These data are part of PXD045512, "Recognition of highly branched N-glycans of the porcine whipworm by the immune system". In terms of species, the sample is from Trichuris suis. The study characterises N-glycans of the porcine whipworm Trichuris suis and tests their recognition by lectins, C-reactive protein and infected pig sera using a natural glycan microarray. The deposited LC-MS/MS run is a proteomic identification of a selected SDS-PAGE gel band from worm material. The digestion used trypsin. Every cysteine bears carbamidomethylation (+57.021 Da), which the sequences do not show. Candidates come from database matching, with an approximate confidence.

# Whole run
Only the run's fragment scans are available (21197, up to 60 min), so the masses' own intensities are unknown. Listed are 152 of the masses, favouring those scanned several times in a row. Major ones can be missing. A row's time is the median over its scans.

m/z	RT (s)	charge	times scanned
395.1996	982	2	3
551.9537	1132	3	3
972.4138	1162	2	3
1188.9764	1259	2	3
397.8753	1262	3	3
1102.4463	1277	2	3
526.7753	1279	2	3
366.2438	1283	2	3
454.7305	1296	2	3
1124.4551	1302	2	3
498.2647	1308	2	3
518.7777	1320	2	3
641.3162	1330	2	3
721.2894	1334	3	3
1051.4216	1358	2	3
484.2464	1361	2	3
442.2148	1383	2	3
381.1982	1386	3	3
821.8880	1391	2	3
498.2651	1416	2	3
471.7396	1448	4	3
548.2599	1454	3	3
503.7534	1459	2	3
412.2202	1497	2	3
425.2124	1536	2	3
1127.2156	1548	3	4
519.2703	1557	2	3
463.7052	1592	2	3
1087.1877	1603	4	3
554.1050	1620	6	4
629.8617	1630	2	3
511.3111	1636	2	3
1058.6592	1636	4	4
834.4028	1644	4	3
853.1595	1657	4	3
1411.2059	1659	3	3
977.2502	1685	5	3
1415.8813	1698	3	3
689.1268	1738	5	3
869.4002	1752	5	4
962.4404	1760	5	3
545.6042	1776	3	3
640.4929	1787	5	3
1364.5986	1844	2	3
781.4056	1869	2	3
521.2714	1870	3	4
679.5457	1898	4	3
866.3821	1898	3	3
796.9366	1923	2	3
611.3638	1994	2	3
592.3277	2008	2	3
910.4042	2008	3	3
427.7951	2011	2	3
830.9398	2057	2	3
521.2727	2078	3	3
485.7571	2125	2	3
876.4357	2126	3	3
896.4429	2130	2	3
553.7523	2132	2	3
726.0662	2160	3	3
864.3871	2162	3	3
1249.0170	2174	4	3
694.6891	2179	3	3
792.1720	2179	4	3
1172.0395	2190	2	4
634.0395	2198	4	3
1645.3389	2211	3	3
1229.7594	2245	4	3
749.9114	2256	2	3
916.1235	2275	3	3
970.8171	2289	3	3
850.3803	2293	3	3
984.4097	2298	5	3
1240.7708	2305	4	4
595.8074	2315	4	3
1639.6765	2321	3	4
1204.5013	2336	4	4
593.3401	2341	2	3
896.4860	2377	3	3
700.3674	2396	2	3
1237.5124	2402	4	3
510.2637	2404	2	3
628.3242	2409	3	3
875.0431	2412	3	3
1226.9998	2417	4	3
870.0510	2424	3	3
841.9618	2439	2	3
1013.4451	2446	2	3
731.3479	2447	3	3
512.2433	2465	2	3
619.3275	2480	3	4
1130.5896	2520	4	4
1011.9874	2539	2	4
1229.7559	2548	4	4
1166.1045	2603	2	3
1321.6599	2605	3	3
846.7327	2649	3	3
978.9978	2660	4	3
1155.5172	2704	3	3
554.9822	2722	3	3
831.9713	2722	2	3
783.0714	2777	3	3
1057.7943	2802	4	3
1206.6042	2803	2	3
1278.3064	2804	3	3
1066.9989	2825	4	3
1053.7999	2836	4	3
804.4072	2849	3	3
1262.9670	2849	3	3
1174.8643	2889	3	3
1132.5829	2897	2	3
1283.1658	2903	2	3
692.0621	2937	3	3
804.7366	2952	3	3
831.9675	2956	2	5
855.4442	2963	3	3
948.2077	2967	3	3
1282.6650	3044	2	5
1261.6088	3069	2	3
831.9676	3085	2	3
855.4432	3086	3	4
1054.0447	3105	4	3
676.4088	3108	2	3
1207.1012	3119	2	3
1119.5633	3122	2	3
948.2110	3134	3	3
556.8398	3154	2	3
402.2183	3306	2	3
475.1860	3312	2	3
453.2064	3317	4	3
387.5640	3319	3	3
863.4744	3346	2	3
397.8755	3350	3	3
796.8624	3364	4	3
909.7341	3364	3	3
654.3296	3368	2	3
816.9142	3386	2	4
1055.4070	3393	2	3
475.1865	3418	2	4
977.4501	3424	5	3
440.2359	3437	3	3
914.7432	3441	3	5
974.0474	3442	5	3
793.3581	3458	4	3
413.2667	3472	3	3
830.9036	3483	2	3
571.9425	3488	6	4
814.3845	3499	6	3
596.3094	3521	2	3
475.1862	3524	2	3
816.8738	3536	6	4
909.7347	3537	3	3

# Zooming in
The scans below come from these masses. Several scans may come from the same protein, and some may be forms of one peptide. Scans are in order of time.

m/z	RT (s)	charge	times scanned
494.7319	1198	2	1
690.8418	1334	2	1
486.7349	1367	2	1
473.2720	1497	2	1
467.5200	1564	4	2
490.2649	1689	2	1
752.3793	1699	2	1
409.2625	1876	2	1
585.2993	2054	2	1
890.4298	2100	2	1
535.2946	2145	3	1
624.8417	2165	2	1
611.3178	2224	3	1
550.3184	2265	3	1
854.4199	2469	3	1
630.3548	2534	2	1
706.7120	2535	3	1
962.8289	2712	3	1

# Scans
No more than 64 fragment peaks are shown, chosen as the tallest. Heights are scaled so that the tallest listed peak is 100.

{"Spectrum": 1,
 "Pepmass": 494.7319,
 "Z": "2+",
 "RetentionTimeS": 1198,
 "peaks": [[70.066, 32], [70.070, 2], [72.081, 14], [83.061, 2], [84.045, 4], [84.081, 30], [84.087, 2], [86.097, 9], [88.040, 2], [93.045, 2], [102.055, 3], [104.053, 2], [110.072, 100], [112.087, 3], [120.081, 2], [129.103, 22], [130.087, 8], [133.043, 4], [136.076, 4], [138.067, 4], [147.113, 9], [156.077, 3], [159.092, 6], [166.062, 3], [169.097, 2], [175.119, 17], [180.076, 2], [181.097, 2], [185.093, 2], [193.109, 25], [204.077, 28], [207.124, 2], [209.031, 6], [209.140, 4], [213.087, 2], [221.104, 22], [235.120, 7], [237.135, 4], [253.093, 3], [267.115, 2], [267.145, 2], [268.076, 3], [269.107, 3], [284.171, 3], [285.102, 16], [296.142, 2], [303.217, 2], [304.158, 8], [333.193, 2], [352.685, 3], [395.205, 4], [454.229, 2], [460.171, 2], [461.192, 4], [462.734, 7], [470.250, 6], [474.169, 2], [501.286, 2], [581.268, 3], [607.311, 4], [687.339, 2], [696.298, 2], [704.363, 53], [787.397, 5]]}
Peak identities: none made
First choice: no reliable match

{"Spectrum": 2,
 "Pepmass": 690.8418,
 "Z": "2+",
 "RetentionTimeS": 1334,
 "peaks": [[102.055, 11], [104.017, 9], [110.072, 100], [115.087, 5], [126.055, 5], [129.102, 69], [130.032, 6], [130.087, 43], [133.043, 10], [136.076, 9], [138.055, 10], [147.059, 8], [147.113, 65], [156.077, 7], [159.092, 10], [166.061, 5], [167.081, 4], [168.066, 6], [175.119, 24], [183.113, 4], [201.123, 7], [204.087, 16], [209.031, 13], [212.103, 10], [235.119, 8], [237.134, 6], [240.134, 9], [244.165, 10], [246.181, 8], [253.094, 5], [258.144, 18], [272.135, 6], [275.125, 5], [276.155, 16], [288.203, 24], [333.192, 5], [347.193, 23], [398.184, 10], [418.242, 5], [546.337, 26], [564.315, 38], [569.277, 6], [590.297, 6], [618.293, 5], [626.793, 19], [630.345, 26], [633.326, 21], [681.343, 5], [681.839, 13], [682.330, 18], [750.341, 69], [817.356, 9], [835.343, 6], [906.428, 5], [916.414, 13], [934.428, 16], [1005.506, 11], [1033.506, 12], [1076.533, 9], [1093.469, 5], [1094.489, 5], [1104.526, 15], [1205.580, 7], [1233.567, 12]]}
Peak identities: 102.055 immonium E | 129.102 y1-H2O | 130.087 y1-NH3 | 136.076 immonium Y | 147.113 y1 | 183.113 b2-H2O | 201.123 b2 | 258.144 y2-H2O | 276.155 y2 | 347.193 y3 | 618.293 b5-NH3 | 630.345 y6 | 681.343 parent-H2O^2 | 681.839 parent-NH3^2 | 750.341 b6 | 906.428 a8 | 916.414 b8-H2O | 934.428 b8 | 1005.506 a9 | 1033.506 b9 | 1076.533 a10 | 1104.526 b10 | 1205.580 a11 | 1233.567 b11
First choice: LSYRDDPSVAEK isolated at M+1, 99%
From: Glucose-6-phosphate 1-dehydrogenase (M513_11595, A0A085LRF5)

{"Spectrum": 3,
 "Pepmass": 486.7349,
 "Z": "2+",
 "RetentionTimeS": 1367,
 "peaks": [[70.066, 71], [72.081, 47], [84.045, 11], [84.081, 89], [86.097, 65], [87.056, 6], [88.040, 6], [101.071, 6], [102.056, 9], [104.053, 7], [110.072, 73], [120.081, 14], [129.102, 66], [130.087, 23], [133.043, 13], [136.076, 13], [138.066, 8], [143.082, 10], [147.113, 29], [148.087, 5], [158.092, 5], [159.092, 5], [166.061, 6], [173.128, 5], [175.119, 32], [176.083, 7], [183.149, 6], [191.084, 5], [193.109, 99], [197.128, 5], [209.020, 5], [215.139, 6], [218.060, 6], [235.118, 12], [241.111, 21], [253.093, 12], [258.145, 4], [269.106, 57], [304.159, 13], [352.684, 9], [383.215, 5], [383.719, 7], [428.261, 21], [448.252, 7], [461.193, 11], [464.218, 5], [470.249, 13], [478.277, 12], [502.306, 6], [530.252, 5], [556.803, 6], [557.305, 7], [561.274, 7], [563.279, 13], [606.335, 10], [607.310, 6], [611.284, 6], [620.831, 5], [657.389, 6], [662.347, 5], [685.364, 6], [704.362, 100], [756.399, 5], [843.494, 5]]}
Peak identities: none made
First choice: no confident match

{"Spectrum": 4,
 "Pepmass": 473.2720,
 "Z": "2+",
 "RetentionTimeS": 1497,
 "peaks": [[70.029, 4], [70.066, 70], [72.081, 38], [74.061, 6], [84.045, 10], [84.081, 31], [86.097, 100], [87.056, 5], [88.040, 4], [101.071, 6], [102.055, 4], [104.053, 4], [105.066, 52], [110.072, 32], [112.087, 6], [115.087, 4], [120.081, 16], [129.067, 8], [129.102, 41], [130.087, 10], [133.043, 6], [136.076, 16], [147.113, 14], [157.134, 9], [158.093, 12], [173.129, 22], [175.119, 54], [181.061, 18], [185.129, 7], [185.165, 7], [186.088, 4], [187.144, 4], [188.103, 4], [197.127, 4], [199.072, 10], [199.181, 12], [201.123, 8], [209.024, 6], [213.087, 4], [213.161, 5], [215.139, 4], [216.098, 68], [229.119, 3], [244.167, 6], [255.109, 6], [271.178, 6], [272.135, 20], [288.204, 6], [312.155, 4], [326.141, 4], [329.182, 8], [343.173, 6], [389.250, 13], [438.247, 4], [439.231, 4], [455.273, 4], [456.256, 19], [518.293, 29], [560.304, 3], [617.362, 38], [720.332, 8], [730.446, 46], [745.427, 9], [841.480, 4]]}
Peak identities: 72.081 immonium V | 74.061 immonium T | 84.045 immonium E-H2O | 86.097 immonium L/I | 101.071 immonium Q | 102.055 immonium E | 112.087 immonium R-NH3 | 158.093 y1-NH3 | 175.119 y1 | 185.165 int LV-CO | 187.144 int TI-CO | 188.103 a2 | 197.127 int TI-H2O | 199.072 b2-NH3 | 201.123 int VE-CO | 213.161 int LV | 215.139 int TI | 216.098 b2 | 229.119 int VE | 271.178 y2-NH3 | 288.204 y2 | 312.155 b3-NH3 | 329.182 b3 | 389.250 y3 | 518.293 y4 | 617.362 y5 | 730.446 y6 | 841.480 y7-NH3
First choice: SQLVETIR, 95%
From: Thioredoxin domain-containing protein (M513_02733, A0A085MGD2)

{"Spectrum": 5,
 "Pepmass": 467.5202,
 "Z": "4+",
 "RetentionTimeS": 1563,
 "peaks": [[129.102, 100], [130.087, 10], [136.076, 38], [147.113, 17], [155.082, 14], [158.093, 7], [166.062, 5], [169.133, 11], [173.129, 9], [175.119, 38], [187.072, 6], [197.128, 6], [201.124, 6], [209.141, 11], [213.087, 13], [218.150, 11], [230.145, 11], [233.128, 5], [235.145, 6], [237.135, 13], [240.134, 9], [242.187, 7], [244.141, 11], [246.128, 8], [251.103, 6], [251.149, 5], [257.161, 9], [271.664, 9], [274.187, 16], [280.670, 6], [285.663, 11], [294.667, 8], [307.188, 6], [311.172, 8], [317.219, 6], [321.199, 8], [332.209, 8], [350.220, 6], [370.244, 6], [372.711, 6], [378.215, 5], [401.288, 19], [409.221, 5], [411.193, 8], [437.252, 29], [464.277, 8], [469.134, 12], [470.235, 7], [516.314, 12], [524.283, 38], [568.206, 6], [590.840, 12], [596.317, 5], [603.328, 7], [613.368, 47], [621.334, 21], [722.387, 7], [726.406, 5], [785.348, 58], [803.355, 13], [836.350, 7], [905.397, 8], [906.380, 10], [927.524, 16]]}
Peak identities: 158.093 y1-NH3 | 175.119 y1 | 209.141 a2 | 237.135 b2 | 244.141 b4^2 | 285.663 b5-H2O^2 | 294.667 b5^2 | 307.188 y5^2 | 311.172 int GPVG | 332.209 b3-H2O | 350.220 b3 | 372.711 b7^2 | 401.288 y3 | 516.314 y4 | 590.840 y11^2 | 613.368 y5 | 726.406 b7-H2O | 927.524 y8
First choice: HVIHTVGPVGEKPDLLR, 99%
From: Macro domain-containing protein (M513_11160, A0A085LSN7)

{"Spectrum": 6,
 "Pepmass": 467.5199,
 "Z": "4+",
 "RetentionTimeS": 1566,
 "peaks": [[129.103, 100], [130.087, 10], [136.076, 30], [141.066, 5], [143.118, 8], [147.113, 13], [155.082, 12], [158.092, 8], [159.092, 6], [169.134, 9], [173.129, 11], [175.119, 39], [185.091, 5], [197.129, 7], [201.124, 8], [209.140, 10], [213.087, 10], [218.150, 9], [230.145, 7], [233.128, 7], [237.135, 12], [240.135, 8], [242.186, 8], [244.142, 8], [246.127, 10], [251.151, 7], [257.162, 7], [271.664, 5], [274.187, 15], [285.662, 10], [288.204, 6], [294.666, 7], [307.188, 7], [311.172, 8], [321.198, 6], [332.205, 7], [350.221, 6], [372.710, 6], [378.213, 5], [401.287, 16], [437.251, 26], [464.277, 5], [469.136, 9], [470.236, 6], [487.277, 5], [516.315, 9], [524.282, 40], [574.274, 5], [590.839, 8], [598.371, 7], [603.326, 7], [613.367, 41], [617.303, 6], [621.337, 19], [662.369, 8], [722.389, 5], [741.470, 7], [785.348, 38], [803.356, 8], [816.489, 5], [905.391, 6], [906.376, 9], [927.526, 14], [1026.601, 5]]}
Same precursor as scan 5 and at about the same time. Recurring here: scan 5's b7^2, y1, y3, y4, y5, y5^2, y8 and y11^2.
Peak identities: 158.092 y1-NH3 | 175.119 y1 | 209.140 a2 | 237.135 b2 | 244.142 b4^2 | 285.662 b5-H2O^2 | 288.204 y2 | 294.666 b5^2 | 307.188 y5^2 | 311.172 int GPVG | 332.205 b3-H2O | 350.221 b3 | 372.710 b7^2 | 401.287 y3 | 487.277 b4 | 516.315 y4 | 590.839 y11^2 | 613.367 y5 | 741.470 y6 | 927.526 y8 | 1026.601 y9
First choice: HVIHTVGPVGEKPDLLR, 99%
From: Macro domain-containing protein (M513_11160, A0A085LSN7)

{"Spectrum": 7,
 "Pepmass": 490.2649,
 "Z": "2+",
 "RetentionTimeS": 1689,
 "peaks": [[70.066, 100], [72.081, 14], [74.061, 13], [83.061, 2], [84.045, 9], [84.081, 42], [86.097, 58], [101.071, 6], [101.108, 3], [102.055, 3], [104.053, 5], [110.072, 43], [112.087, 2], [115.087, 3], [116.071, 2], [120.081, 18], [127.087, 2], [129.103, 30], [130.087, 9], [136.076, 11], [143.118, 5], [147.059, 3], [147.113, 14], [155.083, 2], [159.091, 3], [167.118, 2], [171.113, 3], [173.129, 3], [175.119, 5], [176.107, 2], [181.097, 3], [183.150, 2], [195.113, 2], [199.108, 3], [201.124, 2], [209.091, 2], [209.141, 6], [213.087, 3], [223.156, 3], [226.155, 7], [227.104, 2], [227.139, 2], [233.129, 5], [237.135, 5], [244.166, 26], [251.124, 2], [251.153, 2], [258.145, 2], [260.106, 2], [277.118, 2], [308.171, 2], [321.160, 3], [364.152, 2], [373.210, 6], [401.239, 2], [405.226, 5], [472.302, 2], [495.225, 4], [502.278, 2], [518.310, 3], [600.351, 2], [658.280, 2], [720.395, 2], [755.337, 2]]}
Peak identities: none made
First choice: no reliable match

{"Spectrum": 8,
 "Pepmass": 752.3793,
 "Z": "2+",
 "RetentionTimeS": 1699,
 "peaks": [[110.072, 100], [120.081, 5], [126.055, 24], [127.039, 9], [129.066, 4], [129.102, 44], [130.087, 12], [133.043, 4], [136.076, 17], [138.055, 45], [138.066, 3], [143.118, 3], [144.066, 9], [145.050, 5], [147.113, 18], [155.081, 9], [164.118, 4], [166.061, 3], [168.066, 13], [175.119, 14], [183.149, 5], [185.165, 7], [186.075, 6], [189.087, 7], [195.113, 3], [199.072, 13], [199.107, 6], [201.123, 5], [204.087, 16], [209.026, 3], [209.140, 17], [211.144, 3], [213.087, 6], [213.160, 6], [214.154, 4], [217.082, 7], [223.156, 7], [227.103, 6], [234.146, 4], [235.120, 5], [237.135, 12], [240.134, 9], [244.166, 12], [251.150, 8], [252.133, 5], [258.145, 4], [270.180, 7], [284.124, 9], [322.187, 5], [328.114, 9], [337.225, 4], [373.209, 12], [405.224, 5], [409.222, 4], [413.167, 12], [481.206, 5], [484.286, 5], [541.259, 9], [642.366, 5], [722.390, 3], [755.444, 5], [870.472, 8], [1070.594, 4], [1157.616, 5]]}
Peak identities: 110.072 immonium H | 129.102 y1-H2O | 130.087 y1-NH3 | 147.113 y1 | 189.087 a2 | 199.072 b2-H2O | 217.082 b2 | 234.146 y2 | 322.187 int AHL | 328.114 b3-H2O | 409.222 int LSAH | 484.286 y4 | 642.366 y6 | 755.444 y7 | 870.472 y8 | 1070.594 y10 | 1157.616 y11
First choice: DTESSLDLSAHLSK isolated at M+1, 90%
From: Glucose-6-phosphate 1-dehydrogenase (M513_11595, A0A085LRF5)

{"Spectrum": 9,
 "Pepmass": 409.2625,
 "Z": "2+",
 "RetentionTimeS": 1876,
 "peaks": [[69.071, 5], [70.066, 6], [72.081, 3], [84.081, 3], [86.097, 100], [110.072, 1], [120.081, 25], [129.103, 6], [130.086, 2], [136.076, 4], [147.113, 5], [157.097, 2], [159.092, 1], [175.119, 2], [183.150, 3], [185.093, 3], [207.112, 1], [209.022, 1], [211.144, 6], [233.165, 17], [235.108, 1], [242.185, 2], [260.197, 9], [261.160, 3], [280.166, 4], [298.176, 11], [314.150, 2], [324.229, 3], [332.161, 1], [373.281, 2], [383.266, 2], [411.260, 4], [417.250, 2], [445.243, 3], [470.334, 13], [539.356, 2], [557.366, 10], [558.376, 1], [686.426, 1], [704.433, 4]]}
Peak identities: 70.066 immonium P | 84.081 immonium K-NH3 | 86.097 immonium L/I | 120.081 immonium F | 129.103 y1-H2O | 130.086 y1-NH3 | 147.113 y1 | 157.097 int SP-CO | 183.150 int PL-CO | 185.093 int SP | 207.112 int FS-CO | 211.144 int PL | 233.165 a2 | 235.108 int FS | 242.185 y2-H2O | 260.197 y2 | 261.160 b2 | 280.166 int SPL-H2O | 298.176 int SPL | 314.150 int FSP-H2O | 324.229 int PLL | 332.161 int FSP | 373.281 y3 | 411.260 int SPLL | 417.250 a4 | 445.243 b4 | 470.334 y4 | 539.356 y5-H2O | 557.366 y5 | 686.426 y6-H2O | 704.433 y6
First choice: IFSPLLK, 99%
From: Glucose-6-phosphate 1-dehydrogenase (M513_11595, A0A085LRF5)

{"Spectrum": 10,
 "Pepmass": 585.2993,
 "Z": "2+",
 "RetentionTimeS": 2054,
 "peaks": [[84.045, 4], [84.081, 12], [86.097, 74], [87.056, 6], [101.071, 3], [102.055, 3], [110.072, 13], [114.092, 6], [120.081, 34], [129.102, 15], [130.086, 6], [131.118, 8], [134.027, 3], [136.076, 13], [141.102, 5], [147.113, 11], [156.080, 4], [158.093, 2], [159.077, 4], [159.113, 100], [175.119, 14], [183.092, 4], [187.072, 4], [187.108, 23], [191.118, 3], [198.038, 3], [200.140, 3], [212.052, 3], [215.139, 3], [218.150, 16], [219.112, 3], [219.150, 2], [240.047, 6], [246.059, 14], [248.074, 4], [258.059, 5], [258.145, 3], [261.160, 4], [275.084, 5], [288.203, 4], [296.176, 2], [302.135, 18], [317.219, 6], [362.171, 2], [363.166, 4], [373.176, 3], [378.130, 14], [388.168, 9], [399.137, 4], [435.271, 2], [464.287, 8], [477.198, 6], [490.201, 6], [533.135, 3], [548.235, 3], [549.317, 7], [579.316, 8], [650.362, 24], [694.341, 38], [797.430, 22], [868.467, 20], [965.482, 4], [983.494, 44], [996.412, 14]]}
Peak identities: 86.097 immonium L/I | 87.056 immonium N | 120.081 immonium F | 158.093 y1-NH3 | 159.077 int DA-CO | 159.113 a2 | 175.119 y1 | 187.072 int DA | 187.108 b2 | 191.118 int AF-CO | 219.112 int AF | 261.160 int FI | 288.203 y2 | 302.135 b3 | 363.166 int FTN | 373.176 b4 | 435.271 y3 | 549.317 y4 | 650.362 y5 | 797.430 y6 | 868.467 y7 | 965.482 y8-H2O | 983.494 y8
First choice: SVDAFTNFIR, 99%
From: Thioredoxin domain-containing protein (M513_02733, A0A085MGD2)

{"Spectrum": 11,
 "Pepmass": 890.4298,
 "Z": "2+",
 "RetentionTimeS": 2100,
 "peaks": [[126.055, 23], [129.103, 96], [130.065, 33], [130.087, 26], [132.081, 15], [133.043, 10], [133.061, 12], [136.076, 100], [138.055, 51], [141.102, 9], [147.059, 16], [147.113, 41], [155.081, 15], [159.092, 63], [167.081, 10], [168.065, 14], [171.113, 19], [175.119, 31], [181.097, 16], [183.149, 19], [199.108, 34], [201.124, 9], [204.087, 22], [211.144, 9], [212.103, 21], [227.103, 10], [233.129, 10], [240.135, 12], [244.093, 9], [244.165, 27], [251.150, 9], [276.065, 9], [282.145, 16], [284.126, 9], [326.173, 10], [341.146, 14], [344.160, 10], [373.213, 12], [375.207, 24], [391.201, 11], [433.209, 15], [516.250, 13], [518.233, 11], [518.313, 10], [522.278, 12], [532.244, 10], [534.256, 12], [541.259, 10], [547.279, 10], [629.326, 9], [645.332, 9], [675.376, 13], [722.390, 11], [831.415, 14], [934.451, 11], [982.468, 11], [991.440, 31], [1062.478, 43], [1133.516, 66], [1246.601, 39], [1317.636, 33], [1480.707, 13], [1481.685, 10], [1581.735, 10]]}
Peak identities: 133.043 immonium C(cam) | 136.076 immonium Y | 159.092 immonium W | 171.113 a2 | 175.119 y1 | 181.097 b2-H2O | 199.108 b2 | 244.093 int NE | 282.145 b3-H2O | 433.209 int PTYA | 516.250 b5-H2O | 532.244 y4 | 534.256 b5 | 629.326 b6-H2O | 645.332 y5 | 831.415 y6 | 991.440 y7 | 1062.478 y8 | 1133.516 y9 | 1246.601 y10 | 1317.636 y11 | 1480.707 y12 | 1581.735 y13
First choice: TPTYALAACWINNER, 99%
From: Glucose-6-phosphate 1-dehydrogenase (M513_11595, A0A085LRF5)

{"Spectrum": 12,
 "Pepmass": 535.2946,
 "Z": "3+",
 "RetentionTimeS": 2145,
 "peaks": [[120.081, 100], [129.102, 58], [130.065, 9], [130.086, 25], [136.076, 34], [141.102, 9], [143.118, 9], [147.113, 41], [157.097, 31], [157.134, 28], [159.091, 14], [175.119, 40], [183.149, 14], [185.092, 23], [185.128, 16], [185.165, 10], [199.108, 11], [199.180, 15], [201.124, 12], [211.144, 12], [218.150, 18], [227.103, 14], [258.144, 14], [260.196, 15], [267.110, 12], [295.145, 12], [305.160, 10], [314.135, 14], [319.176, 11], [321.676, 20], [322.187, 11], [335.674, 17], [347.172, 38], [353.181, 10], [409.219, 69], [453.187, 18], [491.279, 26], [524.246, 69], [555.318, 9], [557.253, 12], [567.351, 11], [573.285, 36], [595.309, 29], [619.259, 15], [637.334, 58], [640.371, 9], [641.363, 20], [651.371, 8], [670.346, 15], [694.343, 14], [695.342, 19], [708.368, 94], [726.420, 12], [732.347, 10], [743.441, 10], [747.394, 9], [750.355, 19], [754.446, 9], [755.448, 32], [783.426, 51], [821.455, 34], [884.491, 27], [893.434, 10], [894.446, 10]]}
Peak identities: 120.081 immonium F | 157.134 int LA-CO | 175.119 y1 | 183.149 int LP-CO | 185.128 int LA | 211.144 int LP | 258.144 int EK | 305.160 y2-NH3 | 322.187 y2 | 335.674 b6^2 | 409.219 y3 | 524.246 y4 | 573.285 b5 | 637.334 y5 | 670.346 b6 | 708.368 y6 | 783.426 b7 | 821.455 y7
First choice: SEKDLPLLAIDSFR, 99%
From: Thioredoxin domain-containing protein (M513_02733, A0A085MGD2)

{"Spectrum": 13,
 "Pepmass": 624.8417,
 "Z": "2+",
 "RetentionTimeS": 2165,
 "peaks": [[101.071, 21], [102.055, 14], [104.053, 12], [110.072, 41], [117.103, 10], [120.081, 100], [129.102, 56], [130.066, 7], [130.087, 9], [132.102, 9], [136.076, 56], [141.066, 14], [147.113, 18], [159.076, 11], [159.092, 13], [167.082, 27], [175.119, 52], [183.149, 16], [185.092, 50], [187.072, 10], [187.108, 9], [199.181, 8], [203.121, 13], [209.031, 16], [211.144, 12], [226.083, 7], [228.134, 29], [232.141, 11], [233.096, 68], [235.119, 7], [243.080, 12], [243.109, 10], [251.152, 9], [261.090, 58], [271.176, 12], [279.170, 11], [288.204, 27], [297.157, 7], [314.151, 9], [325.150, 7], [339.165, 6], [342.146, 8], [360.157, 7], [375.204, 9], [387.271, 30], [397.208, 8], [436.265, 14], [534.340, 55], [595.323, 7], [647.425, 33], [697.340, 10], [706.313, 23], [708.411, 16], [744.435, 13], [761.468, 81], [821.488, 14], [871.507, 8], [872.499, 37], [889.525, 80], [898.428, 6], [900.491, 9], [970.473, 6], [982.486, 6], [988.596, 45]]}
Peak identities: 101.071 immonium Q | 102.055 a1 | 104.053 immonium M | 120.081 immonium F | 175.119 y1 | 228.134 int VQ | 233.096 a2 | 243.080 b2-H2O | 243.109 int QN | 261.090 b2 | 271.176 y2-NH3 | 288.204 y2 | 342.146 b3-H2O | 360.157 b3 | 375.204 int NLF | 387.271 y3 | 534.340 y4 | 647.425 y5 | 697.340 b6-H2O | 744.435 y6-NH3 | 761.468 y6 | 872.499 y7-NH3 | 889.525 y7 | 988.596 y8
First choice: EMVQNLFVLR, 99%
From: Glucose-6-phosphate 1-dehydrogenase (M513_11595, A0A085LRF5)

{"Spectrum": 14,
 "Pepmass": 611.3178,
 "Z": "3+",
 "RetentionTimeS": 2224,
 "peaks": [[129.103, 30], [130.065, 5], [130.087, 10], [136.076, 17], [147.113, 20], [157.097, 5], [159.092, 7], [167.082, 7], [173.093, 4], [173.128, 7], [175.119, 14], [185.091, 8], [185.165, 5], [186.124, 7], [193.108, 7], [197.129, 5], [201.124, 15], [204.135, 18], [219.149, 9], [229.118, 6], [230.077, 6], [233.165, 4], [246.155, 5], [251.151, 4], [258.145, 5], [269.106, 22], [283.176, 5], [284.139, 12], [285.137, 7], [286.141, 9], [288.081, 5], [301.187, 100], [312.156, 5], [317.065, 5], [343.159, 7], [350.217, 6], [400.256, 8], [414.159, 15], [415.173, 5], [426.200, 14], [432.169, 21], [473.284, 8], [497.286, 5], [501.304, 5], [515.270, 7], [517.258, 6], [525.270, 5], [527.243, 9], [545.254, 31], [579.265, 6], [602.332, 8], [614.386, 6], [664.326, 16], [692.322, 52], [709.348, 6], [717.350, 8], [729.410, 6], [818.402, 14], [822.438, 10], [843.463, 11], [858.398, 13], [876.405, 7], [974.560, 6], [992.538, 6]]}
Peak identities: 129.103 y1-H2O | 130.087 y1-NH3 | 136.076 immonium Y | 147.113 y1 | 157.097 int PS-CO | 167.082 int PS-H2O | 173.128 int SI-CO | 185.091 int PS | 186.124 y2-H2O | 197.129 int VP | 201.124 int SI | 204.135 y2 | 229.118 int DL | 230.077 int ND | 269.106 b2 | 283.176 y3-H2O | 301.187 y3 | 343.159 int IND | 400.256 y4 | 414.159 b3-H2O | 432.169 b3 | 501.304 y5 | 517.258 a4 | 527.243 b4-H2O | 545.254 b4 | 614.386 y6 | 664.326 a5 | 692.322 b5 | 729.410 y7 | 843.463 y8 | 858.398 b7-H2O | 876.405 b7
First choice: HMYLFPSINDLTVPGK, 99%
From: Thioredoxin domain-containing protein (M513_02733, A0A085MGD2)
Probably mixed in: IVHFLGSTKPWMLLTDENLAR/4 at m/z 611.08, with 175.119 y1 | 246.155 y2 | 350.217 b3 | 473.284 y4 | 497.286 b4 | 717.350 y6 | 818.402 y7

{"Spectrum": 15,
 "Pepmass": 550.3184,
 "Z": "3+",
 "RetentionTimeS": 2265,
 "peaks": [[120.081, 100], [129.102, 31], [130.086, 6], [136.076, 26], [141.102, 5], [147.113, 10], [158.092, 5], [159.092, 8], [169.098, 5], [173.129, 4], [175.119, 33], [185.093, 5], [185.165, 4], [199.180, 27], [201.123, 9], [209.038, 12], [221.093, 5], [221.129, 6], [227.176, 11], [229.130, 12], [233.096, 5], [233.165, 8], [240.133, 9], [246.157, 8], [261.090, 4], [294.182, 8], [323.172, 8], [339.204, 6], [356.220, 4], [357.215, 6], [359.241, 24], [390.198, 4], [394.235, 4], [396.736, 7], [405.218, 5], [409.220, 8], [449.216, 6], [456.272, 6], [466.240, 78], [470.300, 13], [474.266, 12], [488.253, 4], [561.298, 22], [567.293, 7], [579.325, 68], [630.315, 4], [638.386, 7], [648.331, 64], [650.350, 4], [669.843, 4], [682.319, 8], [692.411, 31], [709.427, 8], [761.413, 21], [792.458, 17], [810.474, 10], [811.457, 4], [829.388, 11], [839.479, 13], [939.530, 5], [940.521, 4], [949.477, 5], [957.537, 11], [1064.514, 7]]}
Peak identities: 120.081 immonium F | 136.076 immonium Y | 141.102 int PA-CO | 158.092 y1-NH3 | 169.098 int PA | 175.119 y1 | 199.180 int LL-CO | 221.093 int GY | 227.176 int LL | 229.130 y2-NH3 | 240.133 int PAA | 246.157 y2 | 339.204 b3-H2O | 357.215 b3 | 396.736 b8-H2O^2 | 409.220 y3 | 449.216 y4-NH3 | 466.240 y4 | 470.300 b4 | 488.253 int PAATF | 579.325 y5 | 638.386 b6 | 692.411 y6 | 709.427 b7 | 792.458 b8-H2O | 810.474 b8 | 839.479 y7 | 939.530 b9-H2O | 940.521 y8 | 957.537 b9
First choice: DKLLPAATFIIGYAR, 99%
From: Glucose-6-phosphate 1-dehydrogenase (M513_11595, A0A085LRF5)

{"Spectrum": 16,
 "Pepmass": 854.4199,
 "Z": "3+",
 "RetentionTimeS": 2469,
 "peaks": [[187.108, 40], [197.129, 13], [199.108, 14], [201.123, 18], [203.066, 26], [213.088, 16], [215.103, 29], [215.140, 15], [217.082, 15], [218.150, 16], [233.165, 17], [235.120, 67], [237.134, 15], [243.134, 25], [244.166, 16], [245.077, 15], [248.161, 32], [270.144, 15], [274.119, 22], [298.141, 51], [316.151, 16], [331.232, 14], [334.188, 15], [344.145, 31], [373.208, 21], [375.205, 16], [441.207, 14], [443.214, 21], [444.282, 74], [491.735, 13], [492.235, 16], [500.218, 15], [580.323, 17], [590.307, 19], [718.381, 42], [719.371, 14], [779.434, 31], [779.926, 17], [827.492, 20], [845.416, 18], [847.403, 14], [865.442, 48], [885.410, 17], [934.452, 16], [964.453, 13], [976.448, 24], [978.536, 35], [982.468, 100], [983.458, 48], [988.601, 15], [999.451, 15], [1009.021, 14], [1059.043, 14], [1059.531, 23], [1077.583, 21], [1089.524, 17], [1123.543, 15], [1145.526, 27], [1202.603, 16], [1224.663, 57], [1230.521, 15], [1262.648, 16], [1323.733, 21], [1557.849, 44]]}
Peak identities: 201.123 y2-NH3 | 203.066 b2 | 218.150 y2 | 298.141 b3-H2O | 316.151 b3 | 331.232 y3 | 334.188 int VPH | 344.145 int EDV | 580.323 int PHVFV | 590.307 y6 | 718.381 y8 | 779.434 y15^2 | 865.442 y9 | 978.536 y10 | 1059.043 y20^2 | 1077.583 y11 | 1123.543 y21^2 | 1224.663 y12 | 1323.733 y13 | 1557.849 y15
First choice: DSLETDEDVPHVFVIFGASGDLAK, 99%
From: Glucose-6-phosphate 1-dehydrogenase (M513_11595, A0A085LRF5)

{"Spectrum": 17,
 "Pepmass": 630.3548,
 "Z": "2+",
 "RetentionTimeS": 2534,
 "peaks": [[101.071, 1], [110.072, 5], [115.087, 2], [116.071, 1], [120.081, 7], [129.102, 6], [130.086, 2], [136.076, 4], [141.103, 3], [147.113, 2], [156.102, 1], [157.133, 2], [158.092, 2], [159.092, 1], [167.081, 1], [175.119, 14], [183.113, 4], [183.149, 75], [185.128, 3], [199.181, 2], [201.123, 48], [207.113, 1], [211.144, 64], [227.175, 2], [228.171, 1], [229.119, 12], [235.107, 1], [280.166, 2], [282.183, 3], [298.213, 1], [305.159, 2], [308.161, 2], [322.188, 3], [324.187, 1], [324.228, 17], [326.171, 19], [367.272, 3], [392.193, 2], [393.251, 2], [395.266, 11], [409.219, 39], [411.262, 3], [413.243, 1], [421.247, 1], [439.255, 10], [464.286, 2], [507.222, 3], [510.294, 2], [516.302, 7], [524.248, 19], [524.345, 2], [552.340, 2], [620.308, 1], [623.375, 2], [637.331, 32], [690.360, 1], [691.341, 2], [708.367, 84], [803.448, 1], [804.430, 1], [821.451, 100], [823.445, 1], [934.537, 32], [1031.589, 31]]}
Compared with scan 12, this peptide measures about 344.17 Da lighter. Shared peaks include that scan's y1, y2, y3, y4, y5, y6 and y7. Shifted by that mass: scan 12's b5 to 229.119 (b2 here), b6 to 326.171 (b3 here), b7 to 439.255 (b4 here).
Peak identities: 120.081 immonium F | 157.133 int LA-CO | 158.092 y1-NH3 | 175.119 y1 | 183.149 int LP-CO | 185.128 int LA | 199.181 int LL-CO | 201.123 a2 | 207.113 int SF-CO | 211.144 int LP | 227.175 int LL | 229.119 b2 | 235.107 int SF | 298.213 int LLA | 305.159 y2-NH3 | 308.161 b3-H2O | 322.188 y2 | 324.228 int LPL | 326.171 b3 | 392.193 y3-NH3 | 395.266 int PLLA | 409.219 y3 | 411.262 a4 | 421.247 b4-H2O | 439.255 b4 | 507.222 y4-NH3 | 516.302 y9^2 | 524.248 y4 | 524.345 a5 | 552.340 b5 | 620.308 y5-NH3 | 623.375 b6 | 637.331 y5 | 690.360 y6-H2O | 691.341 y6-NH3 | 708.367 y6 | 803.448 y7-H2O | 804.430 y7-NH3 | 821.451 y7 | 934.537 y8 | 1031.589 y9
First choice: DLPLLAIDSFR, 99%
From: Thioredoxin domain-containing protein (M513_02733, A0A085MGD2)

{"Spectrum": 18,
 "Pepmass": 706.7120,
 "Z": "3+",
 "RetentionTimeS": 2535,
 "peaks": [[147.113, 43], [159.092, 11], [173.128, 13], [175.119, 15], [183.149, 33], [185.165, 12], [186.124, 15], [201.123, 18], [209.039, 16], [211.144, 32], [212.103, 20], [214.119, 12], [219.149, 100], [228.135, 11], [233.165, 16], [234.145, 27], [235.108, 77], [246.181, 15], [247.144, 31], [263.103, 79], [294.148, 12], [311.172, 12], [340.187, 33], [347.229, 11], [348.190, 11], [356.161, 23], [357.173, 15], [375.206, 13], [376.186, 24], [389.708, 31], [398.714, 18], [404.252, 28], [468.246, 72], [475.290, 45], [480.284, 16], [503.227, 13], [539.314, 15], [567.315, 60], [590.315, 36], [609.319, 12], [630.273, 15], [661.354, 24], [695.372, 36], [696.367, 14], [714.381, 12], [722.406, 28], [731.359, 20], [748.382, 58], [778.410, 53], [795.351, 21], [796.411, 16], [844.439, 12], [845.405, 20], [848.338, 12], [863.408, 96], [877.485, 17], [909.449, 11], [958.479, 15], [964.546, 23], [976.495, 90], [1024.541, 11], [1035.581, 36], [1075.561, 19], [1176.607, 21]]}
Peak identities: 147.113 y1 | 173.128 int TV-CO | 183.149 int PL-CO | 201.123 int TV | 211.144 int PL | 219.149 a2 | 228.135 int QV | 234.145 y2 | 247.144 b2 | 340.187 int PLE | 347.229 y3 | 404.252 y4 | 468.246 int PLEQ | 475.290 y5 | 567.315 int PLEQV | 590.315 y6 | 661.354 y7 | 695.372 int PLEQVQ | 696.367 b6-H2O | 714.381 b6 | 731.359 y8-NH3 | 748.382 y8 | 845.405 y9-H2O | 863.408 y9 | 958.479 y10-H2O | 976.495 y10 | 1024.541 b9-H2O | 1075.561 y11 | 1176.607 y12
First choice: FVPLEQVQTVLDSADAGLSK isolated at M+1, 99%
From: Macro domain-containing protein (M513_11160, A0A085LSN7)

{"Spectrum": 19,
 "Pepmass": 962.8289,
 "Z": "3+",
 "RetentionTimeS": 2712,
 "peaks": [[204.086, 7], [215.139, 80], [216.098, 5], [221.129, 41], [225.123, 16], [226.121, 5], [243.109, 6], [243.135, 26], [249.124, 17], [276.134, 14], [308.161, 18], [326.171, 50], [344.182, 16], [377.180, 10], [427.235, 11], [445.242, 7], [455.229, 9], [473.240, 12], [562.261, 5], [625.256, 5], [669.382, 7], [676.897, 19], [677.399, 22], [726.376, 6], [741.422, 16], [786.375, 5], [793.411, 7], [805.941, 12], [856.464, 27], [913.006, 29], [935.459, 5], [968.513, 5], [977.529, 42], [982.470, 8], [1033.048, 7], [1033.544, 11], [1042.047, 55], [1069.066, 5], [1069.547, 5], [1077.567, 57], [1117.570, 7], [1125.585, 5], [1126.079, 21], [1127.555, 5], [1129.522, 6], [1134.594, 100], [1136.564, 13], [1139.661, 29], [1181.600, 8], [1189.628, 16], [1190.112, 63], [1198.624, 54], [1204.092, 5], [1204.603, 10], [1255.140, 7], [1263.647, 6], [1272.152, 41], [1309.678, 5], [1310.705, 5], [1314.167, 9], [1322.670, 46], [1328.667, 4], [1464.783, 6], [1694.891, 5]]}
Peak identities: 215.139 a2 | 221.129 int TF-CO | 225.123 b2-H2O | 243.109 int QN | 243.135 b2 | 249.124 int TF | 276.134 int FQ | 326.171 b3-H2O | 344.182 b3 | 377.180 int TFQ | 473.240 b4-H2O | 676.897 y11^2 | 677.399 y11^2 M+1 | 741.422 y12^2 | 786.375 b7-H2O | 805.941 y13^2 | 856.464 y14^2 | 913.006 y15^2 | 968.513 y16-H2O^2 | 977.529 y16^2 | 1033.048 y17-H2O^2 | 1033.544 y17-NH3^2 | 1042.047 y17^2 | 1069.066 y18-NH3^2 | 1077.567 y18^2 | 1125.585 y19-H2O^2 | 1126.079 y19-NH3^2 | 1134.594 y19^2 | 1139.661 y9 | 1190.112 y20-NH3^2 | 1198.624 y20^2 | 1263.647 y21-NH3^2 | 1272.152 y21^2 | 1314.167 y22-NH3^2 | 1322.670 y22^2 | 1694.891 y14-NH3
First choice: EITFQNAEELTEEGRPFLILFYAR, 99%
From: Thioredoxin domain-containing protein (M513_02733, A0A085MGD2)

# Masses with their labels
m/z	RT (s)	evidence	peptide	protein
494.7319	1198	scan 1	unknown	-
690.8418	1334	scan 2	LSYRDDPSVAEK isolated at M+1	Glucose-6-phosphate 1-dehydrogenase (A0A085LRF5)
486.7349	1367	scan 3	unknown	-
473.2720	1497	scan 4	SQLVETIR	Thioredoxin domain-containing protein (A0A085MGD2)
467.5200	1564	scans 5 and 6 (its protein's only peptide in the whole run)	HVIHTVGPVGEKPDLLR	Macro domain-containing protein (A0A085LSN7) (rests on one peptide)
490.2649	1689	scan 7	unknown	-
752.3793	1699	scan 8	DTESSLDLSAHLSK isolated at M+1	Glucose-6-phosphate 1-dehydrogenase (A0A085LRF5)
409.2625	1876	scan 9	IFSPLLK	Glucose-6-phosphate 1-dehydrogenase (A0A085LRF5)
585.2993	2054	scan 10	SVDAFTNFIR	Thioredoxin domain-containing protein (A0A085MGD2)
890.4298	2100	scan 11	TPTYALAACWINNER	Glucose-6-phosphate 1-dehydrogenase (A0A085LRF5)
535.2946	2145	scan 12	SEKDLPLLAIDSFR	Thioredoxin domain-containing protein (A0A085MGD2)
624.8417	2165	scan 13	EMVQNLFVLR	Glucose-6-phosphate 1-dehydrogenase (A0A085LRF5)
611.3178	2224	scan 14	HMYLFPSINDLTVPGK	Thioredoxin domain-containing protein (A0A085MGD2)
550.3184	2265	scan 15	DKLLPAATFIIGYAR	Glucose-6-phosphate 1-dehydrogenase (A0A085LRF5)
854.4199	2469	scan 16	DSLETDEDVPHVFVIFGASGDLAK	Glucose-6-phosphate 1-dehydrogenase (A0A085LRF5)
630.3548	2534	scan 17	DLPLLAIDSFR	Thioredoxin domain-containing protein (A0A085MGD2)
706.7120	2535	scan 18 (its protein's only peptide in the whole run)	FVPLEQVQTVLDSADAGLSK isolated at M+1	Macro domain-containing protein (A0A085LSN7) (rests on one peptide)
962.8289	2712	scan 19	EITFQNAEELTEEGRPFLILFYAR	Thioredoxin domain-containing protein (A0A085MGD2)

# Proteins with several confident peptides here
- Scans 2, 8, 9, 11, 13, 15 and 16: 7 peptides of Glucose-6-phosphate 1-dehydrogenase (M513_11595, A0A085LRF5). These scans cover residues 29-52, 65-79, 208-221, 238-247, 353-364, 367-381 and 498-504 of its 549 residues.
- Scans 4, 10, 12, 14, 17 and 19: 6 peptides of Thioredoxin domain-containing protein (M513_02733, A0A085MGD2). These scans cover residues 212-229, 296-319 and 363-392 of its 463 residues.
- Scans 5, 6 and 18: 2 peptides of Macro domain-containing protein (M513_11160, A0A085LSN7). These scans cover residues 97-116 and 194-210 of its 292 residues.